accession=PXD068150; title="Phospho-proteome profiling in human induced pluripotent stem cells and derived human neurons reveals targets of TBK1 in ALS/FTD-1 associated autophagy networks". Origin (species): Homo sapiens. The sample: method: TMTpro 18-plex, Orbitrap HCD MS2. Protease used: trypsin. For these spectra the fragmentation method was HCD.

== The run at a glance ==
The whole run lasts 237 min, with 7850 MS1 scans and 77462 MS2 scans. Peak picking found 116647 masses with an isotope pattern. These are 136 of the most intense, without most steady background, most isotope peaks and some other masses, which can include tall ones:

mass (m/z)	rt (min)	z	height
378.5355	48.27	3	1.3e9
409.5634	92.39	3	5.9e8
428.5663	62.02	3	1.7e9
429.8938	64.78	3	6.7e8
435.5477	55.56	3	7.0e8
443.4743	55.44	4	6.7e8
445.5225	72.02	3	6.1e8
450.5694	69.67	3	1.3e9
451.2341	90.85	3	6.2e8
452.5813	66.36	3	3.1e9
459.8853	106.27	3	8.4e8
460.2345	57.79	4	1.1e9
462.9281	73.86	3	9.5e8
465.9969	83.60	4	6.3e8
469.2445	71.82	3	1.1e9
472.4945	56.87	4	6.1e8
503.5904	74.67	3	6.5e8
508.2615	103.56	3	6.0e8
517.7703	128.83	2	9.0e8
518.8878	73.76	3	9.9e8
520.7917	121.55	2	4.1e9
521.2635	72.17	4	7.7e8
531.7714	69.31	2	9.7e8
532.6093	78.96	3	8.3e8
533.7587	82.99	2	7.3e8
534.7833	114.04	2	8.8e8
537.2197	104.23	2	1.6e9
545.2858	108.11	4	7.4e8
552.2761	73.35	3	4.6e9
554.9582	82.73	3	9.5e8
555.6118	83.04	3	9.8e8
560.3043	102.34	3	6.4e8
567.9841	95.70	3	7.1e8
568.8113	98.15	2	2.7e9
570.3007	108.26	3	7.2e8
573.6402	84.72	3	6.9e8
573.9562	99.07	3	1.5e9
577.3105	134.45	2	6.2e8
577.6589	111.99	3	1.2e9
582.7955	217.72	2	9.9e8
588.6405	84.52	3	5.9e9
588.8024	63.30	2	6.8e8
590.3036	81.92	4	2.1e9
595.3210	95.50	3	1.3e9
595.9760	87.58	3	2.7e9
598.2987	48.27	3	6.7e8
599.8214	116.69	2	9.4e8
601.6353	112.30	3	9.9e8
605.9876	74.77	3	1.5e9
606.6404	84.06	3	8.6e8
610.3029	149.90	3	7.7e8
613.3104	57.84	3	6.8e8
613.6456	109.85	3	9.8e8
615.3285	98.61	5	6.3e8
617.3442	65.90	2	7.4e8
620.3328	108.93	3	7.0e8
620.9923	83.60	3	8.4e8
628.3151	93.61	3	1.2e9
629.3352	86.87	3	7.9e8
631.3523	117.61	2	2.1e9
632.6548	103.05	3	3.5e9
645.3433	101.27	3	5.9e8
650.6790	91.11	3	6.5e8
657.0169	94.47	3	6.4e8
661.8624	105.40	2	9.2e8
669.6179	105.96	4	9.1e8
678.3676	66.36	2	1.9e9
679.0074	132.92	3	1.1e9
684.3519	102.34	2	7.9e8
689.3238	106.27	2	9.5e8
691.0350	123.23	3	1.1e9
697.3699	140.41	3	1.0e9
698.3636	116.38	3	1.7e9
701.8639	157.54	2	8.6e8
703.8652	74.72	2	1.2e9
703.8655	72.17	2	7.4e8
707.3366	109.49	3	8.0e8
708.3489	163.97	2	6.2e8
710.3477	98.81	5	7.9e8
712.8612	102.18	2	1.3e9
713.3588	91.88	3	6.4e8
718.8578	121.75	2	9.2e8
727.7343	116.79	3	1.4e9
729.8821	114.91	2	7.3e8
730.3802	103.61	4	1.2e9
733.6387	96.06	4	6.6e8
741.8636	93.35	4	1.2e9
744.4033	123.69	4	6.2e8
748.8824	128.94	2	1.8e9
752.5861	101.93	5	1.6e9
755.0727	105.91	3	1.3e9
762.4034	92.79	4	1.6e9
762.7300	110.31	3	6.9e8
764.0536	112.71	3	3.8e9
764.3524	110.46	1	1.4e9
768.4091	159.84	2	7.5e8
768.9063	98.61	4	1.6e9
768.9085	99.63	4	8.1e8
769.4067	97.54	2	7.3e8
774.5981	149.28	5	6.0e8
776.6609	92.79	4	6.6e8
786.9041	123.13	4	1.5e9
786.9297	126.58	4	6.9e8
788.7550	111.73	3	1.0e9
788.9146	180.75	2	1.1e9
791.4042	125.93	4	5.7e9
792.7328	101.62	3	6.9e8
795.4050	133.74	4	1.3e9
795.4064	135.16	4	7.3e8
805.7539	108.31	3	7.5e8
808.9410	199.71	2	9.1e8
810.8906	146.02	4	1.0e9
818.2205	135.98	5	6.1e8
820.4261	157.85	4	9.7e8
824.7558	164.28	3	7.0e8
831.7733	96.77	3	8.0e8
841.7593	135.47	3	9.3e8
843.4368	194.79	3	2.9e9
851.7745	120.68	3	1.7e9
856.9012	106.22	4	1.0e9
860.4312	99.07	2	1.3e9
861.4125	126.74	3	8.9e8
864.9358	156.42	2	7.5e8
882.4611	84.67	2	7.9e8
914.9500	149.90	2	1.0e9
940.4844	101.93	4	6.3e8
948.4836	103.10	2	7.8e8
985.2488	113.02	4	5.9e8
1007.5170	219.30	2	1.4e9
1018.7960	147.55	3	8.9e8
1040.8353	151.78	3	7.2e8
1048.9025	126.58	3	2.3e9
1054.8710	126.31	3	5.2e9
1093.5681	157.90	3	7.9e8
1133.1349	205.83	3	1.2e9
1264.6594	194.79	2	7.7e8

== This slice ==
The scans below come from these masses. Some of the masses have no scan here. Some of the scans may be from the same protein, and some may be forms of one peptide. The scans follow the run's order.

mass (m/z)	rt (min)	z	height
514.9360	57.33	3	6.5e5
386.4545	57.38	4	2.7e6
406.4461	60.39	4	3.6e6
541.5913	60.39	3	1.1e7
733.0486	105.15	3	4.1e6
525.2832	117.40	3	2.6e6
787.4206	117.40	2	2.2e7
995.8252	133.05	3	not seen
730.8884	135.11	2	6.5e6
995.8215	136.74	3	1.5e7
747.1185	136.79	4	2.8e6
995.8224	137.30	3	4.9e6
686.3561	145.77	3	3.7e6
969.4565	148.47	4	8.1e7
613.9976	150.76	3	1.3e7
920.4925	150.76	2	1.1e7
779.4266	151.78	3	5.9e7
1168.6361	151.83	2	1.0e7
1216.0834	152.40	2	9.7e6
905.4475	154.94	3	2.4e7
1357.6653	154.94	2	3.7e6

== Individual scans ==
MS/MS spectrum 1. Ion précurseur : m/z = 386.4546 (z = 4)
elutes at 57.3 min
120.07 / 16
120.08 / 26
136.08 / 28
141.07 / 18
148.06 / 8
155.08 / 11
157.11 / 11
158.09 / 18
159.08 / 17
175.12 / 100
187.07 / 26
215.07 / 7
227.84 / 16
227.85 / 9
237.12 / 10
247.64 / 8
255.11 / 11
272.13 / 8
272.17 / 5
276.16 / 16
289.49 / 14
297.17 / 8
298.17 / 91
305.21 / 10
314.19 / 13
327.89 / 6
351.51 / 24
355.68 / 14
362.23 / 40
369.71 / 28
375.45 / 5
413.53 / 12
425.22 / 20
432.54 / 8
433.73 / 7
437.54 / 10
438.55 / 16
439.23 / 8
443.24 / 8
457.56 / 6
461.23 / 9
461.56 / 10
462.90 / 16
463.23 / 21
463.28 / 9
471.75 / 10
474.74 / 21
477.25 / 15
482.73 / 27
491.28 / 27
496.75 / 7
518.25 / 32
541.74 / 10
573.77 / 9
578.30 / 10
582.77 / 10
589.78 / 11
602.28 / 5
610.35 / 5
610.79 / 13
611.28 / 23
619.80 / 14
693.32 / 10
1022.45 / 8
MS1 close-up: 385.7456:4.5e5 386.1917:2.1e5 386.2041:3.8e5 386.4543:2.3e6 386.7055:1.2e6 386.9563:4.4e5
Fragment annotation: y1 175.12, y4²⁺ 298.17, b1 362.23, y8-NH3²⁺ 518.25, imm(Y) 136.08, b2 491.28, y7-NH3²⁺ 482.73, int(AD) 187.07, y8³⁺ 351.51, b6²⁺ 474.74, y6-NH3²⁺ 425.22, y1-NH3 158.09, int(AD-CO) 159.08, y3-NH3 477.25, y5²⁺ 355.68, y6³⁺ 289.49, y2-NH3 314.19, y1-H2O 157.11, whole tag 305.21, y9-NH3²⁺ 582.77, y5-NH3 693.32, y4-NH3 578.30, a2 463.28, int(DR) 272.13, y3²⁺ 247.64, y6²⁺ 433.73
Matches: {"[TMTpro]-GEADRDTYRR": "99%"}

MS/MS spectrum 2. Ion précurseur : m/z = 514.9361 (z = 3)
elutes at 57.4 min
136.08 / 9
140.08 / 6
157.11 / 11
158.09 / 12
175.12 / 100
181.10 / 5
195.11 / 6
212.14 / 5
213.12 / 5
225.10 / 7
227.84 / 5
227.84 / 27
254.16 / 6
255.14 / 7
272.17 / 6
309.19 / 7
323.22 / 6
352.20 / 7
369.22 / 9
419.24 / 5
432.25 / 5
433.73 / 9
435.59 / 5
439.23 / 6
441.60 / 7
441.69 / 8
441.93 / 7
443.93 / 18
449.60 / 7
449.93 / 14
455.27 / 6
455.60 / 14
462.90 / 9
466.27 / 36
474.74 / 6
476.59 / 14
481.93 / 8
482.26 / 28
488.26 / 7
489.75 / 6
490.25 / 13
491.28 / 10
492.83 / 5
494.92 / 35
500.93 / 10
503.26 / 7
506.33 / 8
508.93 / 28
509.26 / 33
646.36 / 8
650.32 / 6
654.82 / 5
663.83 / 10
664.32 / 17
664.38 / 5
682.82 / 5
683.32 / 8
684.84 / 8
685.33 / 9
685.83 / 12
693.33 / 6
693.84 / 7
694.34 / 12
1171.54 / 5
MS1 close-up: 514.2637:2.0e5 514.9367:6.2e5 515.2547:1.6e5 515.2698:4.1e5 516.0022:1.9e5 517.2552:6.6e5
The same neutral mass as scan 1, in a different charge state and at about the same time. Shared peaks include that scan's b2, b6²⁺, y1 and y6²⁺.
Fragment annotation: y1 175.12, precursor-NH3³⁺ 509.26, precursor-H2O³⁺ 508.93, y1-NH3 158.09, y1-H2O 157.11, b2 491.28, imm(Y) 136.08, y6²⁺ 433.73, b9²⁺ 684.84, y5-NH3 693.33, b6²⁺ 474.74
Matches: {"[TMTpro]-GEADRDTYRR": "90%"}

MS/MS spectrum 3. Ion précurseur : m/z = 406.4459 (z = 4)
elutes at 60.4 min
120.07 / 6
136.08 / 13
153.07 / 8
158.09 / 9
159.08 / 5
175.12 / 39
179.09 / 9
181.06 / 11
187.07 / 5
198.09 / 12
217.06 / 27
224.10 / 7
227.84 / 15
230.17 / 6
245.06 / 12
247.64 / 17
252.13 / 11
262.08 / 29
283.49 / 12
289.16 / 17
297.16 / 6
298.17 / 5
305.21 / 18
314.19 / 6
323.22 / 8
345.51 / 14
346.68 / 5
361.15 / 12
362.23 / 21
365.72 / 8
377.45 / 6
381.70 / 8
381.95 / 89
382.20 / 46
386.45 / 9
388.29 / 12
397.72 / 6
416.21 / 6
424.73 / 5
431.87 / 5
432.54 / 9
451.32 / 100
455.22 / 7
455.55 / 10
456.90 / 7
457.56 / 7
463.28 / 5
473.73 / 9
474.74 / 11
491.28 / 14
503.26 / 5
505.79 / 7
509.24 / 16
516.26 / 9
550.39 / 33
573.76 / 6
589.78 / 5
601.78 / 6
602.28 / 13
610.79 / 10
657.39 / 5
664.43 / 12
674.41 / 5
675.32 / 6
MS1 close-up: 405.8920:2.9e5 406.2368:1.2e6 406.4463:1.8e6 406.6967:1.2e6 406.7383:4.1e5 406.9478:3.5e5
Compared with scan 1, the neutral mass is about 79.97 Da heavier. Recurring here: that scan's b1, b2, b6²⁺, y1 and y3²⁺.
Fragment annotation: precursor-H3PO4⁴⁺ 381.95, precursor-H3PO4⁴⁺ isotope 382.20, y1 175.12, b1 362.23, whole tag 305.21, y3²⁺ 247.64, y4-H3PO4²⁺ 289.16, b2 491.28, imm(Y) 136.08, b6²⁺ 474.74, y1-NH3 158.09, b7-H3PO4²⁺ 516.26, y2-NH3 314.19, a2 463.28, y6-H3PO4²⁺ 424.73, y5-H3PO4²⁺ 346.68
Matches: {"[TMTpro]-GEADRDT[Phospho]YRR": "99%"}

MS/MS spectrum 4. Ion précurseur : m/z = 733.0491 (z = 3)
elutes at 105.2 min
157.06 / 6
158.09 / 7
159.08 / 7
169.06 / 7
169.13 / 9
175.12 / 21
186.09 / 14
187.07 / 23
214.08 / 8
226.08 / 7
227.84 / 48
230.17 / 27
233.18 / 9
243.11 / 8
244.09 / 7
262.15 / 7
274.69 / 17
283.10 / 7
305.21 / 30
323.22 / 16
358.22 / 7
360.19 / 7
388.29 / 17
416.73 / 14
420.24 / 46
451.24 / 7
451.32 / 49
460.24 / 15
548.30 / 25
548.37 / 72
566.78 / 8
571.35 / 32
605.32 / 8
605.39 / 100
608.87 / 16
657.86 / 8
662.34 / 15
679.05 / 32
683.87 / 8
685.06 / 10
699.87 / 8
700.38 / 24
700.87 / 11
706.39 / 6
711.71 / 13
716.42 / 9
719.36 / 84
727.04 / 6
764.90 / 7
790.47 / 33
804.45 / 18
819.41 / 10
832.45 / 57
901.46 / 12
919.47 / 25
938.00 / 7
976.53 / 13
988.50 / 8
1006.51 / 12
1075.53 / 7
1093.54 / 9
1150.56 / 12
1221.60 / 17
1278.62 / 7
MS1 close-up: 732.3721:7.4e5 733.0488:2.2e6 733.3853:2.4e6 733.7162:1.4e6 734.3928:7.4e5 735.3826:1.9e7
Fragment annotation: y3 605.39, b5 719.36, y2 548.37, b6 832.45, y1 451.32, b1 420.24, y5 790.47, whole tag 305.21, b7 919.47, b2 548.30, int(GE) 187.07, a6 804.45, b11 1221.60, y2²⁺ 274.69, b4 662.34, int(QG) 186.09, y7 976.53, b8 1006.51, b10 1150.56, b7-H2O 901.46, b9 1093.54, y4-NH3 716.42, b3 605.32, b8-H2O 988.50, int(QGG) 243.11, b12 1278.62, int(GEG-H2O) 226.08, b9-H2O 1075.53, int(QG-CO) 158.09, int(GE-H2O) 169.06, int(GE-CO) 159.08, int(GEG) 244.09, precursor-H2O³⁺ 727.04
Matches: {"[TMTpro]-N[Deamidated]QGGGLSSSGAGEGQGPK[TMTpro]": "99%"}

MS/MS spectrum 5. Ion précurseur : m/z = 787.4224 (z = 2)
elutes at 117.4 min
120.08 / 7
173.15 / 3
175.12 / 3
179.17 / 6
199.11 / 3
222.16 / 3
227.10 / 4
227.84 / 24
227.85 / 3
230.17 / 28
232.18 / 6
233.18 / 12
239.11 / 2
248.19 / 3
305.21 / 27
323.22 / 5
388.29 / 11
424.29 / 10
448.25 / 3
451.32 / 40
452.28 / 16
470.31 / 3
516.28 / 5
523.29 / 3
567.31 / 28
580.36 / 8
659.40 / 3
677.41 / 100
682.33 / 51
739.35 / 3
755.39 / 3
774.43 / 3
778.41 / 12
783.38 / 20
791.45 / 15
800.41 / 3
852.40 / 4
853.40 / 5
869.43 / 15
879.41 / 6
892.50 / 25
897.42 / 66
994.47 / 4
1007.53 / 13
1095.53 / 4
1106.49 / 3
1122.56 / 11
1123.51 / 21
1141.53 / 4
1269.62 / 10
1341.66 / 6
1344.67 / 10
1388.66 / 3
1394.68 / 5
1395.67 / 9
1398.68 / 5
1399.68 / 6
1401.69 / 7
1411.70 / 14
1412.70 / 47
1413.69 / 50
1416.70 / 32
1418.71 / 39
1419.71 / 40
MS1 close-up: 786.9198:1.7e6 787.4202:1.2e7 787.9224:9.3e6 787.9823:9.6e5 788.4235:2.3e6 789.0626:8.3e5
Fragment annotation: y3 677.41, b5 897.42, b3 682.33, y1 451.32, b2 567.31, whole tag 305.21, y5 892.50, b7 1123.51, b4 783.38, b1 452.28, y4 791.45, a5 869.43, y6 1007.53, precursor-H2O²⁺ 778.41, y7 1122.56, a1 424.29, y2 580.36, imm(F) 120.08, b5-H2O 879.41, int(PE) 227.10, a7 1095.53, b6 994.47, y4-NH3 774.43, a4 755.39, int(PE-CO) 199.11, y3-H2O 659.40, b7-NH3 1106.49
Matches: {"[TMTpro]-FDDTNPEK[TMTpro]": "99%"}

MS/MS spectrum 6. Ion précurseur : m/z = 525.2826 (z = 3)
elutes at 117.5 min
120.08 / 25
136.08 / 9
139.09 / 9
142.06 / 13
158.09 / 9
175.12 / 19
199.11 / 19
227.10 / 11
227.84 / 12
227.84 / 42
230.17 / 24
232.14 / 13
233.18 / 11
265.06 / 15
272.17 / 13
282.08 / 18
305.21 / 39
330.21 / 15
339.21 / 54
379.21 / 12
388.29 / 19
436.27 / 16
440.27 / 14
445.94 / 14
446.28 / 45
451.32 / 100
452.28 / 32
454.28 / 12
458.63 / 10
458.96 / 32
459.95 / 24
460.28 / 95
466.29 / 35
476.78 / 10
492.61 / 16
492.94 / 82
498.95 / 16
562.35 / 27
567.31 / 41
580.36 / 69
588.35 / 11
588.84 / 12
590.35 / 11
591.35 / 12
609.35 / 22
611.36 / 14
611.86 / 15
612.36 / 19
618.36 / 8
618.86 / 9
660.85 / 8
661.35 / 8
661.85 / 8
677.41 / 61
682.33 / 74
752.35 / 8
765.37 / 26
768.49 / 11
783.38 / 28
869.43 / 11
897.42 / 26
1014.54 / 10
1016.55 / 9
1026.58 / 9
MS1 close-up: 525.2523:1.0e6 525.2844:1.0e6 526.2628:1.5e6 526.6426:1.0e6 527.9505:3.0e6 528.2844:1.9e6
The same neutral mass as scan 5, at another charge and at about the same time. The peaks in common include that scan's b1, b2, b3, b4, b5, y1, y2 and y3.
Fragment annotation: y1 451.32, b3 682.33, y2 580.36, y3 677.41, y3²⁺ 339.21, b2 567.31, whole tag 305.21, b1 452.28, b4 783.38, y2-H2O 562.35, b5 897.42, b4-H2O 765.37, imm(F) 120.08, y3-H2O²⁺ 330.21, a5 869.43
Matches: {"[TMTpro]-FDDTNPEK[TMTpro]": "99%"}

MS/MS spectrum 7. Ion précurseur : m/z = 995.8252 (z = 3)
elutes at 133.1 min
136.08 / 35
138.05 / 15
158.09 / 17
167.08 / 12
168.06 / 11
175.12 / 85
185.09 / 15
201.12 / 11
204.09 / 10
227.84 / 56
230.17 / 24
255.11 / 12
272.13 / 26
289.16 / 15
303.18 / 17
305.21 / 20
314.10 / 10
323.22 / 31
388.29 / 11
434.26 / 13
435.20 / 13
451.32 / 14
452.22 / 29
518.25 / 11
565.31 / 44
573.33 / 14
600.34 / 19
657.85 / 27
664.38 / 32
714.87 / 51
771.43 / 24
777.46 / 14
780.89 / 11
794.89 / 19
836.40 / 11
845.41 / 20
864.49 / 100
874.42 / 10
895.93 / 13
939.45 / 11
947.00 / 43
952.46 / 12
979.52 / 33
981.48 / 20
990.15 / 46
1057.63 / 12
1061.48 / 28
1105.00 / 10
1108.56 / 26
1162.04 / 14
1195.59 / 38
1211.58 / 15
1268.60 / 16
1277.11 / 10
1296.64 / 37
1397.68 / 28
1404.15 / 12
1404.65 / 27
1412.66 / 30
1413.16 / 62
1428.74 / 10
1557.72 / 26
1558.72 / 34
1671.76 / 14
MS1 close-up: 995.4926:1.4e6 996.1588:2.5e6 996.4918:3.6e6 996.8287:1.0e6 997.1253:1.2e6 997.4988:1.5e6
Fragment annotation: y7 864.49, y1 175.12, b10²⁺ 714.87, precursor-NH3³⁺ 990.15, y4 565.31, y10 1195.59, y11 1296.64, imm(Y) 136.08, y13 isotope 1558.72, y8 979.52, y5 664.38, y3 452.22, b16²⁺ 1061.48, y12 1397.68, b9²⁺ 657.85, y9 1108.56, y2-NH3 272.13, y13 1557.72, b4-NH3 771.43, b12²⁺ 845.41, whole tag 305.21, b11²⁺ 794.89, b8²⁺ 600.34, y1-NH3 158.09, int(PS) 185.09, y2 289.16, y14 1671.76, y6 777.46, b2-NH3 573.33, b13²⁺ 895.93, y3-NH3 435.20, b1 434.26, int(PS-H2O) 167.08, int(SL) 201.12, b12-H2O²⁺ 836.40, b14²⁺ 939.45, b17²⁺ 1105.00, b10 1428.74
Matches: {"[TMTpro]-ERPTPSLNN[Deamidated]NC[Carbamidomethyl]TTSEDSLVLYNR": "90%"}

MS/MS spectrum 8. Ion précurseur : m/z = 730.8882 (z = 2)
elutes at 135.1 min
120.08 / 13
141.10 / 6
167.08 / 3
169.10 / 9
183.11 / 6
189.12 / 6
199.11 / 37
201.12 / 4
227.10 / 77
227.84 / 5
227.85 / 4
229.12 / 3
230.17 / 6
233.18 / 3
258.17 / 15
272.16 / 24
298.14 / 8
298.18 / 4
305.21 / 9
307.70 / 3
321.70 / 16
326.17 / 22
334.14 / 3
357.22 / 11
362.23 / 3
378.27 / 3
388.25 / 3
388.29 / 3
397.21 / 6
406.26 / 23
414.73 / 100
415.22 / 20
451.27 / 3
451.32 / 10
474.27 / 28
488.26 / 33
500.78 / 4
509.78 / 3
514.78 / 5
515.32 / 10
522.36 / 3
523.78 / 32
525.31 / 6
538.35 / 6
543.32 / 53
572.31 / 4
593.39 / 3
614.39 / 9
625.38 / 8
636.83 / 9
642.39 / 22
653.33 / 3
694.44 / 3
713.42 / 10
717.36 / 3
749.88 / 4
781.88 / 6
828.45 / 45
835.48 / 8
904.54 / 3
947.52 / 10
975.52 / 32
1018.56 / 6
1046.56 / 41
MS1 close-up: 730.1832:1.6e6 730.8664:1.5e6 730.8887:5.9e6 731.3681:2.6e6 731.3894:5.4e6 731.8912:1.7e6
Fragment annotation: b5²⁺ 414.73, int(PE) 227.10, b2 543.32, b5 828.45, b7 1046.56, int(PE-CO) 199.11, b6²⁺ 488.26, b6 975.52, b7²⁺ 523.78, b1 406.26, b3 642.39, int(PEV) 326.17, y4 415.22, imm(F) 120.08, b4 713.42, a6 947.52, a2 515.32, int(AP) 169.10, whole tag 305.21, b9²⁺ 636.83, a3 614.39, int(APE) 298.14, int(AP-CO) 141.10, y2 189.12, y4-H2O 397.21, a7 1018.56, b2-H2O 525.31, b7-H2O²⁺ 514.78, b8²⁺ 572.31, int(EV-CO) 201.12, int(EV) 229.12, int(ADF) 334.14, a1 378.27
Matches: {"[TMTpro]-THVADFAPEVA": "99%"}

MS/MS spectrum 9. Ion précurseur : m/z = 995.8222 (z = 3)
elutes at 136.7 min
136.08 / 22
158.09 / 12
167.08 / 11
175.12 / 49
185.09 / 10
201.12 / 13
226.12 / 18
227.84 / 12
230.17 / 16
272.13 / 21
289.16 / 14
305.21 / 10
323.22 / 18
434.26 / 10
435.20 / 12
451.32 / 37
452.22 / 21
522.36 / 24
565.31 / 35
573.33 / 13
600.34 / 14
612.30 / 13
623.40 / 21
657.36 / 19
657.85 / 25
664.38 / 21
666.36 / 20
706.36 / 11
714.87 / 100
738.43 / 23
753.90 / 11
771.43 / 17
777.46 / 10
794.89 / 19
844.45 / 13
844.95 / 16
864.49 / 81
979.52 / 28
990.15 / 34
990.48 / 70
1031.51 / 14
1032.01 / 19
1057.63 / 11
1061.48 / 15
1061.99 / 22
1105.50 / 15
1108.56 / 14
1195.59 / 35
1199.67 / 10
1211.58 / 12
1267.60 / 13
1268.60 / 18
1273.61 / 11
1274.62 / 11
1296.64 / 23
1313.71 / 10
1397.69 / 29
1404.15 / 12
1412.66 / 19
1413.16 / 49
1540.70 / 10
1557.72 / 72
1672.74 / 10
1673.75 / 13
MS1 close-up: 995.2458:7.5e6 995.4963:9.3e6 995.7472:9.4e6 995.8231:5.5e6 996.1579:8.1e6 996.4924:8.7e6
Same precursor as scan 7, but 4 min later. A modification may sit on another residue here, which would move the fragments between the two sites. Recurring here: that scan's y6, y7, y8, y9, y10, y11, y12 and y13.
Fragment annotation: b10²⁺ 714.87, y7 864.49, y13 1557.72, precursor-NH3³⁺ isotope 990.48, y1 175.12, y10 1195.59, y4 565.31, precursor-NH3³⁺ 990.15, y12 1397.69, y8 979.52, y11 1296.64, b16²⁺ isotope 1061.99, imm(Y) 136.08, y3 452.22, y5 664.38, y2-NH3 272.13, b11²⁺ 794.89, b9²⁺ 657.36, b4-NH3 771.43, b16²⁺ 1061.48, y2 289.16, b8²⁺ 600.34, y9 1108.56, y14 isotope 1673.75, b2-NH3 573.33, int(SL) 201.12, y1-NH3 158.09, y3-NH3 435.20, b10-NH3²⁺ 706.36, int(PS-H2O) 167.08, b8 1199.67, int(PS) 185.09, y13-NH3 1540.70, b1 434.26, b9 1313.71, y14 1672.74, y6 777.46, whole tag 305.21
Matches: {"[TMTpro]-ERPTPSLNNN[Deamidated]C[Carbamidomethyl]TTSEDSLVLYNR": "99%"}

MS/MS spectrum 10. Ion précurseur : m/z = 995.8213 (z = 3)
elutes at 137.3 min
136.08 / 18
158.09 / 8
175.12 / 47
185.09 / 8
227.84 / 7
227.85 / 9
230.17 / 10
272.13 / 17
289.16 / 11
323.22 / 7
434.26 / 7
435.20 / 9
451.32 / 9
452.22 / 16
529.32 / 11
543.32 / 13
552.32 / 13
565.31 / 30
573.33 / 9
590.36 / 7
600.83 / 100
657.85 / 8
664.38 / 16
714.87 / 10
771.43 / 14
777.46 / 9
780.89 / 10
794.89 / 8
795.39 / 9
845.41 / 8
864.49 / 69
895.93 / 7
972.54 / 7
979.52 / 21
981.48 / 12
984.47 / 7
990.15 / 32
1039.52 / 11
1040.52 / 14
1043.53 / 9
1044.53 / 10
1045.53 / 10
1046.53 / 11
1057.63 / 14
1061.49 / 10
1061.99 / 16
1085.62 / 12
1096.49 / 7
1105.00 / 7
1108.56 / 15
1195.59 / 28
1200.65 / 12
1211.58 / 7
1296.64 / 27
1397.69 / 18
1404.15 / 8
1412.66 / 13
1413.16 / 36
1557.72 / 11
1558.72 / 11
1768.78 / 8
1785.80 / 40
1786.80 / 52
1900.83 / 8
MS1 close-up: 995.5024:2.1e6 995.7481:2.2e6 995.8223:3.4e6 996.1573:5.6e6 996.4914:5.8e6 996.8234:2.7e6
Same precursor as scan 9. A modification may sit on another residue here, which would move the fragments between the two sites. The peaks in common include that scan's y6, y7, y8, y9, y10, y11, y12 and y13.
Fragment annotation: b8²⁺ 600.83, y7 864.49, y15 isotope 1786.80, y1 175.12, y15 1785.80, precursor-NH3³⁺ 990.15, y4 565.31, y10 1195.59, y11 1296.64, y8 979.52, y12 1397.69, imm(Y) 136.08, y2-NH3 272.13, b16²⁺ isotope 1061.99, y3 452.22, y5 664.38, y9 1108.56, a7 1057.63, b4-NH3 771.43, b7²⁺ 543.32, b8 1200.65, b7 1085.62, y13 isotope 1558.72, y2 289.16, y13 1557.72, b10²⁺ 714.87, b16²⁺ 1061.49, y6 777.46, y3-NH3 435.20, b2-NH3 573.33, b11²⁺ isotope 795.39, b9²⁺ 657.85, int(PS) 185.09, b11²⁺ 794.89, y1-NH3 158.09, y16 1900.83, b12²⁺ 845.41, y15-NH3 1768.78, b17-NH3²⁺ 1096.49, b2 590.36, b17²⁺ 1105.00, b6 972.54, b1 434.26, b13²⁺ 895.93
Matches: {"[TMTpro]-ERPTPSLN[Deamidated]NNC[Carbamidomethyl]TTSEDSLVLYNR": "99%"}

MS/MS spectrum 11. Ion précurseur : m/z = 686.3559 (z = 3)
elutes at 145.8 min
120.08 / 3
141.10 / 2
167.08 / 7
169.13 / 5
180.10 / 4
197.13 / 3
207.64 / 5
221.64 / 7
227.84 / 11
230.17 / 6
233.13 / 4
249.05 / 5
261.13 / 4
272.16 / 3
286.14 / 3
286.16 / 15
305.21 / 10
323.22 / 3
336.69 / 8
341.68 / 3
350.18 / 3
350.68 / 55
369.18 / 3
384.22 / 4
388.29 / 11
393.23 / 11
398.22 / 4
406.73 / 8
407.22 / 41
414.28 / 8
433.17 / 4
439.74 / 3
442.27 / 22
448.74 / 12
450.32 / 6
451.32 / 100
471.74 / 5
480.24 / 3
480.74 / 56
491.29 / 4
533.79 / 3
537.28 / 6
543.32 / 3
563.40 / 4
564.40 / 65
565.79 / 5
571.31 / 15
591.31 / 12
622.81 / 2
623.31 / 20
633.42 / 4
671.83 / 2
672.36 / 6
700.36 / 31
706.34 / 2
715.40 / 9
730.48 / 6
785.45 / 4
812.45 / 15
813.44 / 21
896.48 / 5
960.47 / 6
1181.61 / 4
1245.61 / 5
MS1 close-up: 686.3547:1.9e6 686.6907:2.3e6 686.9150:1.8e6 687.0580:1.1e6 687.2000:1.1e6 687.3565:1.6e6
Fragment annotation: y1 451.32, y2 564.40, b5²⁺ 480.74, b3²⁺ 350.68, b4²⁺ 407.22, b3 700.36, b1 442.27, b4 813.44, b8²⁺ 623.31, b2 571.31, b2²⁺ 286.16, y4 812.45, whole tag 305.21, y3 715.40, y4²⁺ 406.73, a1 414.28, b1²⁺ 221.64, a3 672.36, b5 960.47, b6²⁺ 537.28, b5-CH4SO 896.48, b5-H2O²⁺ 471.74, int(PC[Trioxidation]) 249.05, b7²⁺ 565.79, b8 1245.61, a4 785.45, b8-CH4SO 1181.61, int(LM[Oxidation]) 261.13, b4-H2O²⁺ 398.22, int(M[Oxidation]LGD) 433.17, int(LM[Oxidation]-CO) 233.13, b3-H2O²⁺ 341.68, a2 543.32, int(LGD) 286.14, b9²⁺ 671.83, y8²⁺ 622.81
Matches: {"[TMTpro]-HEELM[Oxidation]LGDPC[Trioxidation]LK[TMTpro]": "90%"}

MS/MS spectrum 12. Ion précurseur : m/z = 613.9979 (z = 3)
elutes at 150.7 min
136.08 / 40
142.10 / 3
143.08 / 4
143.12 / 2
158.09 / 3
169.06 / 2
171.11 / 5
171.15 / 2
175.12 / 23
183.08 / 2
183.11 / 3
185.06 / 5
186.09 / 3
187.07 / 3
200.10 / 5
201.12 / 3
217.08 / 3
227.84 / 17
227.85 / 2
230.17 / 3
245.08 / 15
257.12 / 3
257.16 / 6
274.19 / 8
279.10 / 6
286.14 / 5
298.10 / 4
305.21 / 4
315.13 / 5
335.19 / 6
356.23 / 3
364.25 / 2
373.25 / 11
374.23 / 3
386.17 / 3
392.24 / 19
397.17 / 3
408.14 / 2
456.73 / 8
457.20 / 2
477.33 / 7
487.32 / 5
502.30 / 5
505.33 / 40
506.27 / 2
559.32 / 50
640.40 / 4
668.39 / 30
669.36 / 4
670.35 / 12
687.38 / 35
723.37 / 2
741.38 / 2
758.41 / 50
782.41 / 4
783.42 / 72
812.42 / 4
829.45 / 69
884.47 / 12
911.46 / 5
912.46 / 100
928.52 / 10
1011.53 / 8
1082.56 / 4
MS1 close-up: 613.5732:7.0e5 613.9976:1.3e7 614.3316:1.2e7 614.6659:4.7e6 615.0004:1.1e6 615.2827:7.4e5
Fragment annotation: b5 912.46, b4 783.42, y8 829.45, y7 758.41, y5 559.32, imm(Y) 136.08, b2 505.33, y6 687.38, b3 668.39, y1 175.12, b1 392.24, int(DE) 245.08, y6-NH3 670.35, a5 884.47, y3 373.25, y9 928.52, b6 1011.53, y2 274.19, a2 477.33, int(YD) 279.10, y2-NH3 257.16, y6-H2O²⁺ 335.19, int(AQ) 200.10, y4 502.30, int(QGE) 315.13, int(GEV) 286.14, int(VA) 171.11, b2-H2O 487.32, y8-NH3 812.42, a3 640.40, int(AA) 143.08, y6-H2O 669.36, whole tag 305.21, b7 1082.56, y1-NH3 158.09, int(GE) 187.07, int(AQGE) 386.17, int(QG) 186.09, y3-NH3 356.23, int(DE-CO) 217.08, int(AQG) 257.12, y7-NH3 741.38, int(VA-CO) 143.12, int(YDE) 408.14, int(GE-H2O) 169.06, a1 364.25
Matches: {"[TMTpro]-SLYDEVAAQGEVVR": "99%"}

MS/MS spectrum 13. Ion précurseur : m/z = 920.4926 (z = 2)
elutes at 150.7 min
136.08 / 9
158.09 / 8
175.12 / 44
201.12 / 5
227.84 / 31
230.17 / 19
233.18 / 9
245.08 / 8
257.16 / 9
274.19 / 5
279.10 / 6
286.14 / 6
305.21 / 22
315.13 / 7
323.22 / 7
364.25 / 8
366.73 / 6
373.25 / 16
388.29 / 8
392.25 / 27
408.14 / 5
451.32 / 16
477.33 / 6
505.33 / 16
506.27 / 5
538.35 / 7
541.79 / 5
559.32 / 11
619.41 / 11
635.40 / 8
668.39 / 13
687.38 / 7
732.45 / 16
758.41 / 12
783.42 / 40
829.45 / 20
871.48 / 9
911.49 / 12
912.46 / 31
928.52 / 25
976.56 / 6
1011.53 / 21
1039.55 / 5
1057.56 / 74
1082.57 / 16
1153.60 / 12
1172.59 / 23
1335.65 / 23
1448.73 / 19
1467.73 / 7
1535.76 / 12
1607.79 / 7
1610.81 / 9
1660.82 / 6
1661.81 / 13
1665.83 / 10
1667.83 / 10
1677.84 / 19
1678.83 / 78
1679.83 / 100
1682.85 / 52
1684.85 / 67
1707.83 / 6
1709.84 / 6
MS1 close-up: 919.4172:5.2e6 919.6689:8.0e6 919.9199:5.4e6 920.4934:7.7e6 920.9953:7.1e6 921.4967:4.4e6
The same neutral mass as scan 12, at another charge and at about the same time. Recurring here: that scan's y1, y2, y3, y5, y6, y7, y8 and y9.
Fragment annotation: y10 1057.56, y1 175.12, b4 783.42, b5 912.46, b1 392.25, y9 928.52, y12 1335.65, y11 1172.59, whole tag 305.21, b6 1011.53, y8 829.45, y13 1448.73, y3 373.25, b2 505.33, b7 1082.57, b3 668.39, b8 1153.60, precursor-H2O²⁺ 911.49, y7 758.41, y5 559.32, imm(Y) 136.08, y2-NH3 257.16, int(DE) 245.08, y1-NH3 158.09, a1 364.25, b11 1467.73, y6 687.38, int(QGE) 315.13, int(GEV) 286.14, a2 477.33, int(YD) 279.10, y10-H2O 1039.55, y2 274.19, int(YDE) 408.14
Matches: {"[TMTpro]-SLYDEVAAQGEVVR": "99%"}

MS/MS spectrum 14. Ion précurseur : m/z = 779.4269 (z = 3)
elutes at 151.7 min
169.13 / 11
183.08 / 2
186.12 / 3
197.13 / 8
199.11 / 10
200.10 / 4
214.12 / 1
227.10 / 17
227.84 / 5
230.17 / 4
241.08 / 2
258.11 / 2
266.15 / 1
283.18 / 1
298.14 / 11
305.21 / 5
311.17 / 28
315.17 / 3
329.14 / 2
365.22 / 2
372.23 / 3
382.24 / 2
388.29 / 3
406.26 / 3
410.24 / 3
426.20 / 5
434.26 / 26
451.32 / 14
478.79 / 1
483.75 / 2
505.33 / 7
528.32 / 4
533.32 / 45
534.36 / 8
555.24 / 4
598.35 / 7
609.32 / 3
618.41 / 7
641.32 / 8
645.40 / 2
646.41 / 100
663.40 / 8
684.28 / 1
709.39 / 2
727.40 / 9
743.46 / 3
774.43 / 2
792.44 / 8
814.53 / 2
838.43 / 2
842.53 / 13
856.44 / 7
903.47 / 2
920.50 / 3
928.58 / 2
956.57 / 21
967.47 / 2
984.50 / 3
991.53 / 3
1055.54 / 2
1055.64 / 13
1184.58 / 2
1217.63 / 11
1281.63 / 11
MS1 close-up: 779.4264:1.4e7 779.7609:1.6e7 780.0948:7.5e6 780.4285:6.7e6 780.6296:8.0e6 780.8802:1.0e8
Fragment annotation: b3 646.41, b2 533.32, int(PVN) 311.17, b1 434.26, b6 956.57, int(PE) 227.10, y1 451.32, b7 1055.64, b5 842.53, int(PV-CO) 169.13, y8-CH4SO 1217.63, y8 1281.63, int(PEA) 298.14, int(PE-CO) 199.11, y3 727.40, int(PV) 197.13, y8²⁺ 641.32, y3-CH4SO 663.40, y2-CH4SO 534.36, y4-CH4SO 792.44, y2 598.35, y4 856.44, a2 505.33, a3 618.41, int(PEAQ) 426.20, whole tag 305.21, int(PEAQE) 555.24, int(AQ) 200.10, y5 984.50, y8-CH4SO²⁺ 609.32, y6-CH4SO 991.53, a1 406.26, int(PVNV) 410.24, y5-CH4SO 920.50, b4 743.46, int(VN-CO) 186.12, y6 1055.54, a6 928.58, int(EAQ) 329.14, y4-H2O 838.43, a5 814.53, y7 1184.58, int(QE) 258.11, y5-NH3 967.47, y5-H2O²⁺ 483.75, y3-H2O 709.39, int(VN) 214.12, int(PEAQEE) 684.28
Matches: {"[TMTpro]-EVIPVNVPEAQEEM[Oxidation]K[TMTpro]": "99%"}

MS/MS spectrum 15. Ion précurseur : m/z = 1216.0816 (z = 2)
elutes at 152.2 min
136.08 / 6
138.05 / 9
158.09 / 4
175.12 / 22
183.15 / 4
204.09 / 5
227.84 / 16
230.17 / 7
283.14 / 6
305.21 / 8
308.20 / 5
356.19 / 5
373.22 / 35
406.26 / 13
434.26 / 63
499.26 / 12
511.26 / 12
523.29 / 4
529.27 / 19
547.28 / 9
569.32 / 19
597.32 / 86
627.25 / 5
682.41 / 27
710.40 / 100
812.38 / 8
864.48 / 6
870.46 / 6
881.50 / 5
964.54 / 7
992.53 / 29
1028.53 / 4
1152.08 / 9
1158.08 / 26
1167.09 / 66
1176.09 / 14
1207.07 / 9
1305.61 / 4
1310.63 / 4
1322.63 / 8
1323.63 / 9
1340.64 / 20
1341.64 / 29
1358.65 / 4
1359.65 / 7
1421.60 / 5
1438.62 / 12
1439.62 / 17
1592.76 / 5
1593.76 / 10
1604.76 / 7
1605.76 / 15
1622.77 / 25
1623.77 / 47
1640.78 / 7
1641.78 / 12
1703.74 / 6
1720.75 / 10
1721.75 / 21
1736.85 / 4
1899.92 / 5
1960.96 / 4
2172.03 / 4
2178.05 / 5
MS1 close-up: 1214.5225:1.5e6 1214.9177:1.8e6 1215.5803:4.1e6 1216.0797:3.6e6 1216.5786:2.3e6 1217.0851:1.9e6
Fragment annotation: b3 710.40, b2 597.32, b1 434.26, y16-H3PO4 isotope 1623.77, y3 373.22, b6 992.53, y13-H3PO4 isotope 1341.64, a3 682.41, y16-H3PO4 1622.77, y1 175.12, y16 isotope 1721.75, y13-H3PO4 1340.64, a2 569.32, y5-H3PO4 529.27, y13 isotope 1439.62, a1 406.26, y13 1438.62, y16 1720.75, whole tag 305.21, a6 964.54, imm(Y) 136.08, int(PGQ) 283.14, b5 864.48, y16-NH3 1703.74, y5 627.25, y3-NH3 356.19, int(PPL) 308.20, y1-NH3 158.09, int(PPLSQ) 523.29
Matches: {"[TMTpro]-EYIPGQPPLSQSSDSS[Phospho]PTR as its M+1 isotope": "75%", "[TMTpro]-EYIPGQPPLSQSSDS[Phospho]SPTR as its M+1 isotope": "10%"}
Too few site-determining ions to place the modification firmly.

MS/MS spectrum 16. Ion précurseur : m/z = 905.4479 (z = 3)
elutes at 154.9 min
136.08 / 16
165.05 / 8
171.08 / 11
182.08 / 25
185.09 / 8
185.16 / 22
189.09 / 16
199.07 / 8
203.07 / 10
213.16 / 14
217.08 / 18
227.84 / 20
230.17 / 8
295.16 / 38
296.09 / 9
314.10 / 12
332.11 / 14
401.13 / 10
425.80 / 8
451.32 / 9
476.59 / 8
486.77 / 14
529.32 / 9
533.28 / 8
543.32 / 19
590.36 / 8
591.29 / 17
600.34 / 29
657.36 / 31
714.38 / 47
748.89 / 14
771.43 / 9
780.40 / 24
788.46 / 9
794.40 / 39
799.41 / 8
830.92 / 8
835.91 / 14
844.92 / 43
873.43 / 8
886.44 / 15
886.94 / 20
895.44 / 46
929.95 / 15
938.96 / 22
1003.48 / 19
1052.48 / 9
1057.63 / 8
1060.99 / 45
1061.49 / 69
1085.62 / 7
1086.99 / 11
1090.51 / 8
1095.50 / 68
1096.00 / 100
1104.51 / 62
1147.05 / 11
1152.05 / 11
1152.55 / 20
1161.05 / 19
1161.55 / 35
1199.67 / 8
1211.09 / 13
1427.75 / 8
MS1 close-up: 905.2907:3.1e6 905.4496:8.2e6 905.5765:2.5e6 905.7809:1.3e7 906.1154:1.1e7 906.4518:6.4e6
Against scan 10, the neutral mass is about 271.12 Da lighter. Shared peaks include that scan's b2, b7 and b7²⁺.
Fragment annotation: b17-NH3²⁺ 1096.00, b16²⁺ isotope 1061.49, b17-H2O²⁺ 1095.50, b17²⁺ 1104.51, b10²⁺ 714.38, b13²⁺ 895.44, b16²⁺ 1060.99, b12²⁺ 844.92, b11²⁺ 794.40, y2 295.16, b18²⁺ isotope 1161.55, b9²⁺ 657.36, b8²⁺ 600.34, y1 182.08, int(LV-CO) 185.16, b14²⁺ 938.96, b18-NH3²⁺ 1152.55, b13-NH3²⁺ 886.94, b15²⁺ 1003.48, b18²⁺ 1161.05, b7²⁺ 543.32, int(SE) 217.08, int(TS) 189.09, imm(Y) 136.08, b13-H2O²⁺ 886.44, b14-H2O²⁺ 929.95, b12-H2O²⁺ 835.91, b6²⁺ 486.77, int(SED) 332.11, int(LV) 213.16, int(SED-H2O) 314.10, b18-H2O²⁺ 1152.05, int(TS-H2O) 171.08, int(DS) 203.07, b16-NH3²⁺ 1052.48, b4 788.46, b4-NH3 771.43, b8 1199.67, int(PS) 185.09, b10 1427.75, a7 1057.63, int(SE-H2O) 199.07, b2 590.36, b7 1085.62
Matches: {"[TMTpro]-ERPTPSLNNNC[Carbamidomethyl]TTSEDSLVLY": "99%"}

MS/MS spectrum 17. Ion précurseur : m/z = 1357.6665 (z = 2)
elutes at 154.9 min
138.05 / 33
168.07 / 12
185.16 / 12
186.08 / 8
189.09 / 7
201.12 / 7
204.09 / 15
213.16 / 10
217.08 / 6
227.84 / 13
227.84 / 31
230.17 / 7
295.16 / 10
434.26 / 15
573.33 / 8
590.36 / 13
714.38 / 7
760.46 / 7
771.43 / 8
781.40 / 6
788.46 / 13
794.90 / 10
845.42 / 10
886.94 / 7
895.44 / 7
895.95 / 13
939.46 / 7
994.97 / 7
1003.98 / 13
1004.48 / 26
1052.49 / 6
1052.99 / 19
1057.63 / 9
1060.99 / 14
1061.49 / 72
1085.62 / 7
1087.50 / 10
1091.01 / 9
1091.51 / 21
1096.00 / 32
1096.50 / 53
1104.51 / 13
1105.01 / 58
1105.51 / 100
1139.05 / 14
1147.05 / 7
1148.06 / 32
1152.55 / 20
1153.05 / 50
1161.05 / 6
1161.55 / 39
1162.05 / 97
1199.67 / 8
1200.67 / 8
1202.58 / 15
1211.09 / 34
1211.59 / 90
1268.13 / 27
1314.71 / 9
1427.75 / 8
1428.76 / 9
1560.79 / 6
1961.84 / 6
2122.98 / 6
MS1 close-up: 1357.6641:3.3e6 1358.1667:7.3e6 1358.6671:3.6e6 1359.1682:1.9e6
The same neutral mass as scan 16, at another charge and at about the same time. The peaks in common include that scan's b8, b10, b10²⁺, b13²⁺, b16²⁺, b17²⁺, b18²⁺ and y2.
Fragment annotation: b17-NH3²⁺ isotope 1096.50, b18-NH3²⁺ isotope 1153.05, b17-NH3²⁺ 1096.00, b18-NH3²⁺ 1152.55, b1 434.26, b16²⁺ 1060.99, b17²⁺ 1104.51, b2 590.36, b13²⁺ isotope 895.95, b4 788.46, y2 295.16, b10 isotope 1428.76, a7 1057.63, b4-NH3 771.43, b8 isotope 1200.67, b10 1427.75, b8 1199.67, b2-NH3 573.33, b10²⁺ 714.38, b13²⁺ 895.44, a4 760.46, b15-NH3²⁺ 994.97, b13-NH3²⁺ 886.94, b7 1085.62, b18²⁺ 1161.05, b16-NH3²⁺ 1052.49
Matches: {"[TMTpro]-ERPTPSLNNNC[Carbamidomethyl]TTSEDSLVLY": "99%"}

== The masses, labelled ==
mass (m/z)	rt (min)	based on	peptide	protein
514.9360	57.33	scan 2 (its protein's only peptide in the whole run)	[TMTpro]-GEADRDTYRR	RPS10 (rests on one peptide)
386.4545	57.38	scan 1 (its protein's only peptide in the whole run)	[TMTpro]-GEADRDTYRR	RPS10 (rests on one peptide)
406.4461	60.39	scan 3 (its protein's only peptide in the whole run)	[TMTpro]-GEADRDT[Phospho]YRR	RPS10 (rests on one peptide)
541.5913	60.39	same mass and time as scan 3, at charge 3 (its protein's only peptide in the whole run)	[TMTpro]-GEADRDT[Phospho]YRR	RPS10 (rests on one peptide)
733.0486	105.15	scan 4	[TMTpro]-N[Deamidated]QGGGLSSSGAGEGQGPK[TMTpro]	EPRS1
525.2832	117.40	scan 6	[TMTpro]-FDDTNPEK[TMTpro]	EPRS1 (or a close relative)
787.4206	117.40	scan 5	[TMTpro]-FDDTNPEK[TMTpro]	EPRS1 (or a close relative)
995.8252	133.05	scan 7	[TMTpro]-ERPTPSLNN[Deamidated]NC[Carbamidomethyl]TTSEDSLVLYNR	EPRS1
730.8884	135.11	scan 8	[TMTpro]-THVADFAPEVA	EPRS1
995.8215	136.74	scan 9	[TMTpro]-ERPTPSLNNN[Deamidated]C[Carbamidomethyl]TTSEDSLVLYNR	EPRS1
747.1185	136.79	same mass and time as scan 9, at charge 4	[TMTpro]-ERPTPSLNNN[Deamidated]C[Carbamidomethyl]TTSEDSLVLYNR	EPRS1
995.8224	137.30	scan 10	[TMTpro]-ERPTPSLN[Deamidated]NNC[Carbamidomethyl]TTSEDSLVLYNR	EPRS1
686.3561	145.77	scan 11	[TMTpro]-HEELM[Oxidation]LGDPC[Trioxidation]LK[TMTpro]	EPRS1
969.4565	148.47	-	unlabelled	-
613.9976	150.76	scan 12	[TMTpro]-SLYDEVAAQGEVVR	EPRS1
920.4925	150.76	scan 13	[TMTpro]-SLYDEVAAQGEVVR	EPRS1
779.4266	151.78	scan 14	[TMTpro]-EVIPVNVPEAQEEM[Oxidation]K[TMTpro]	EPRS1
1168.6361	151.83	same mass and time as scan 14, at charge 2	[TMTpro]-EVIPVNVPEAQEEM[Oxidation]K[TMTpro]	EPRS1
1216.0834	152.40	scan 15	[TMTpro]-EYIPGQPPLSQSSDSS[Phospho]PTR as its M+1 isotope (site uncertain)	EPRS1
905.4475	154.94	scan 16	[TMTpro]-ERPTPSLNNNC[Carbamidomethyl]TTSEDSLVLY	EPRS1
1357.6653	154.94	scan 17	[TMTpro]-ERPTPSLNNNC[Carbamidomethyl]TTSEDSLVLY	EPRS1

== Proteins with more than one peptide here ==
- Scans 4, 5, 6, 7, 8, 9, 10, 11, 12, 13, 14, 15, 16 and 17: 9 peptides of Bifunctional glutamate/proline--tRNA ligase (EPRS1, P07814). These scans cover residues 236-243, 514-528, 651-662, 734-756, 825-838, 871-889, 992-1009 and 1092-1102 of its 1512 residues. 1 of the peptides could also come from a close relative.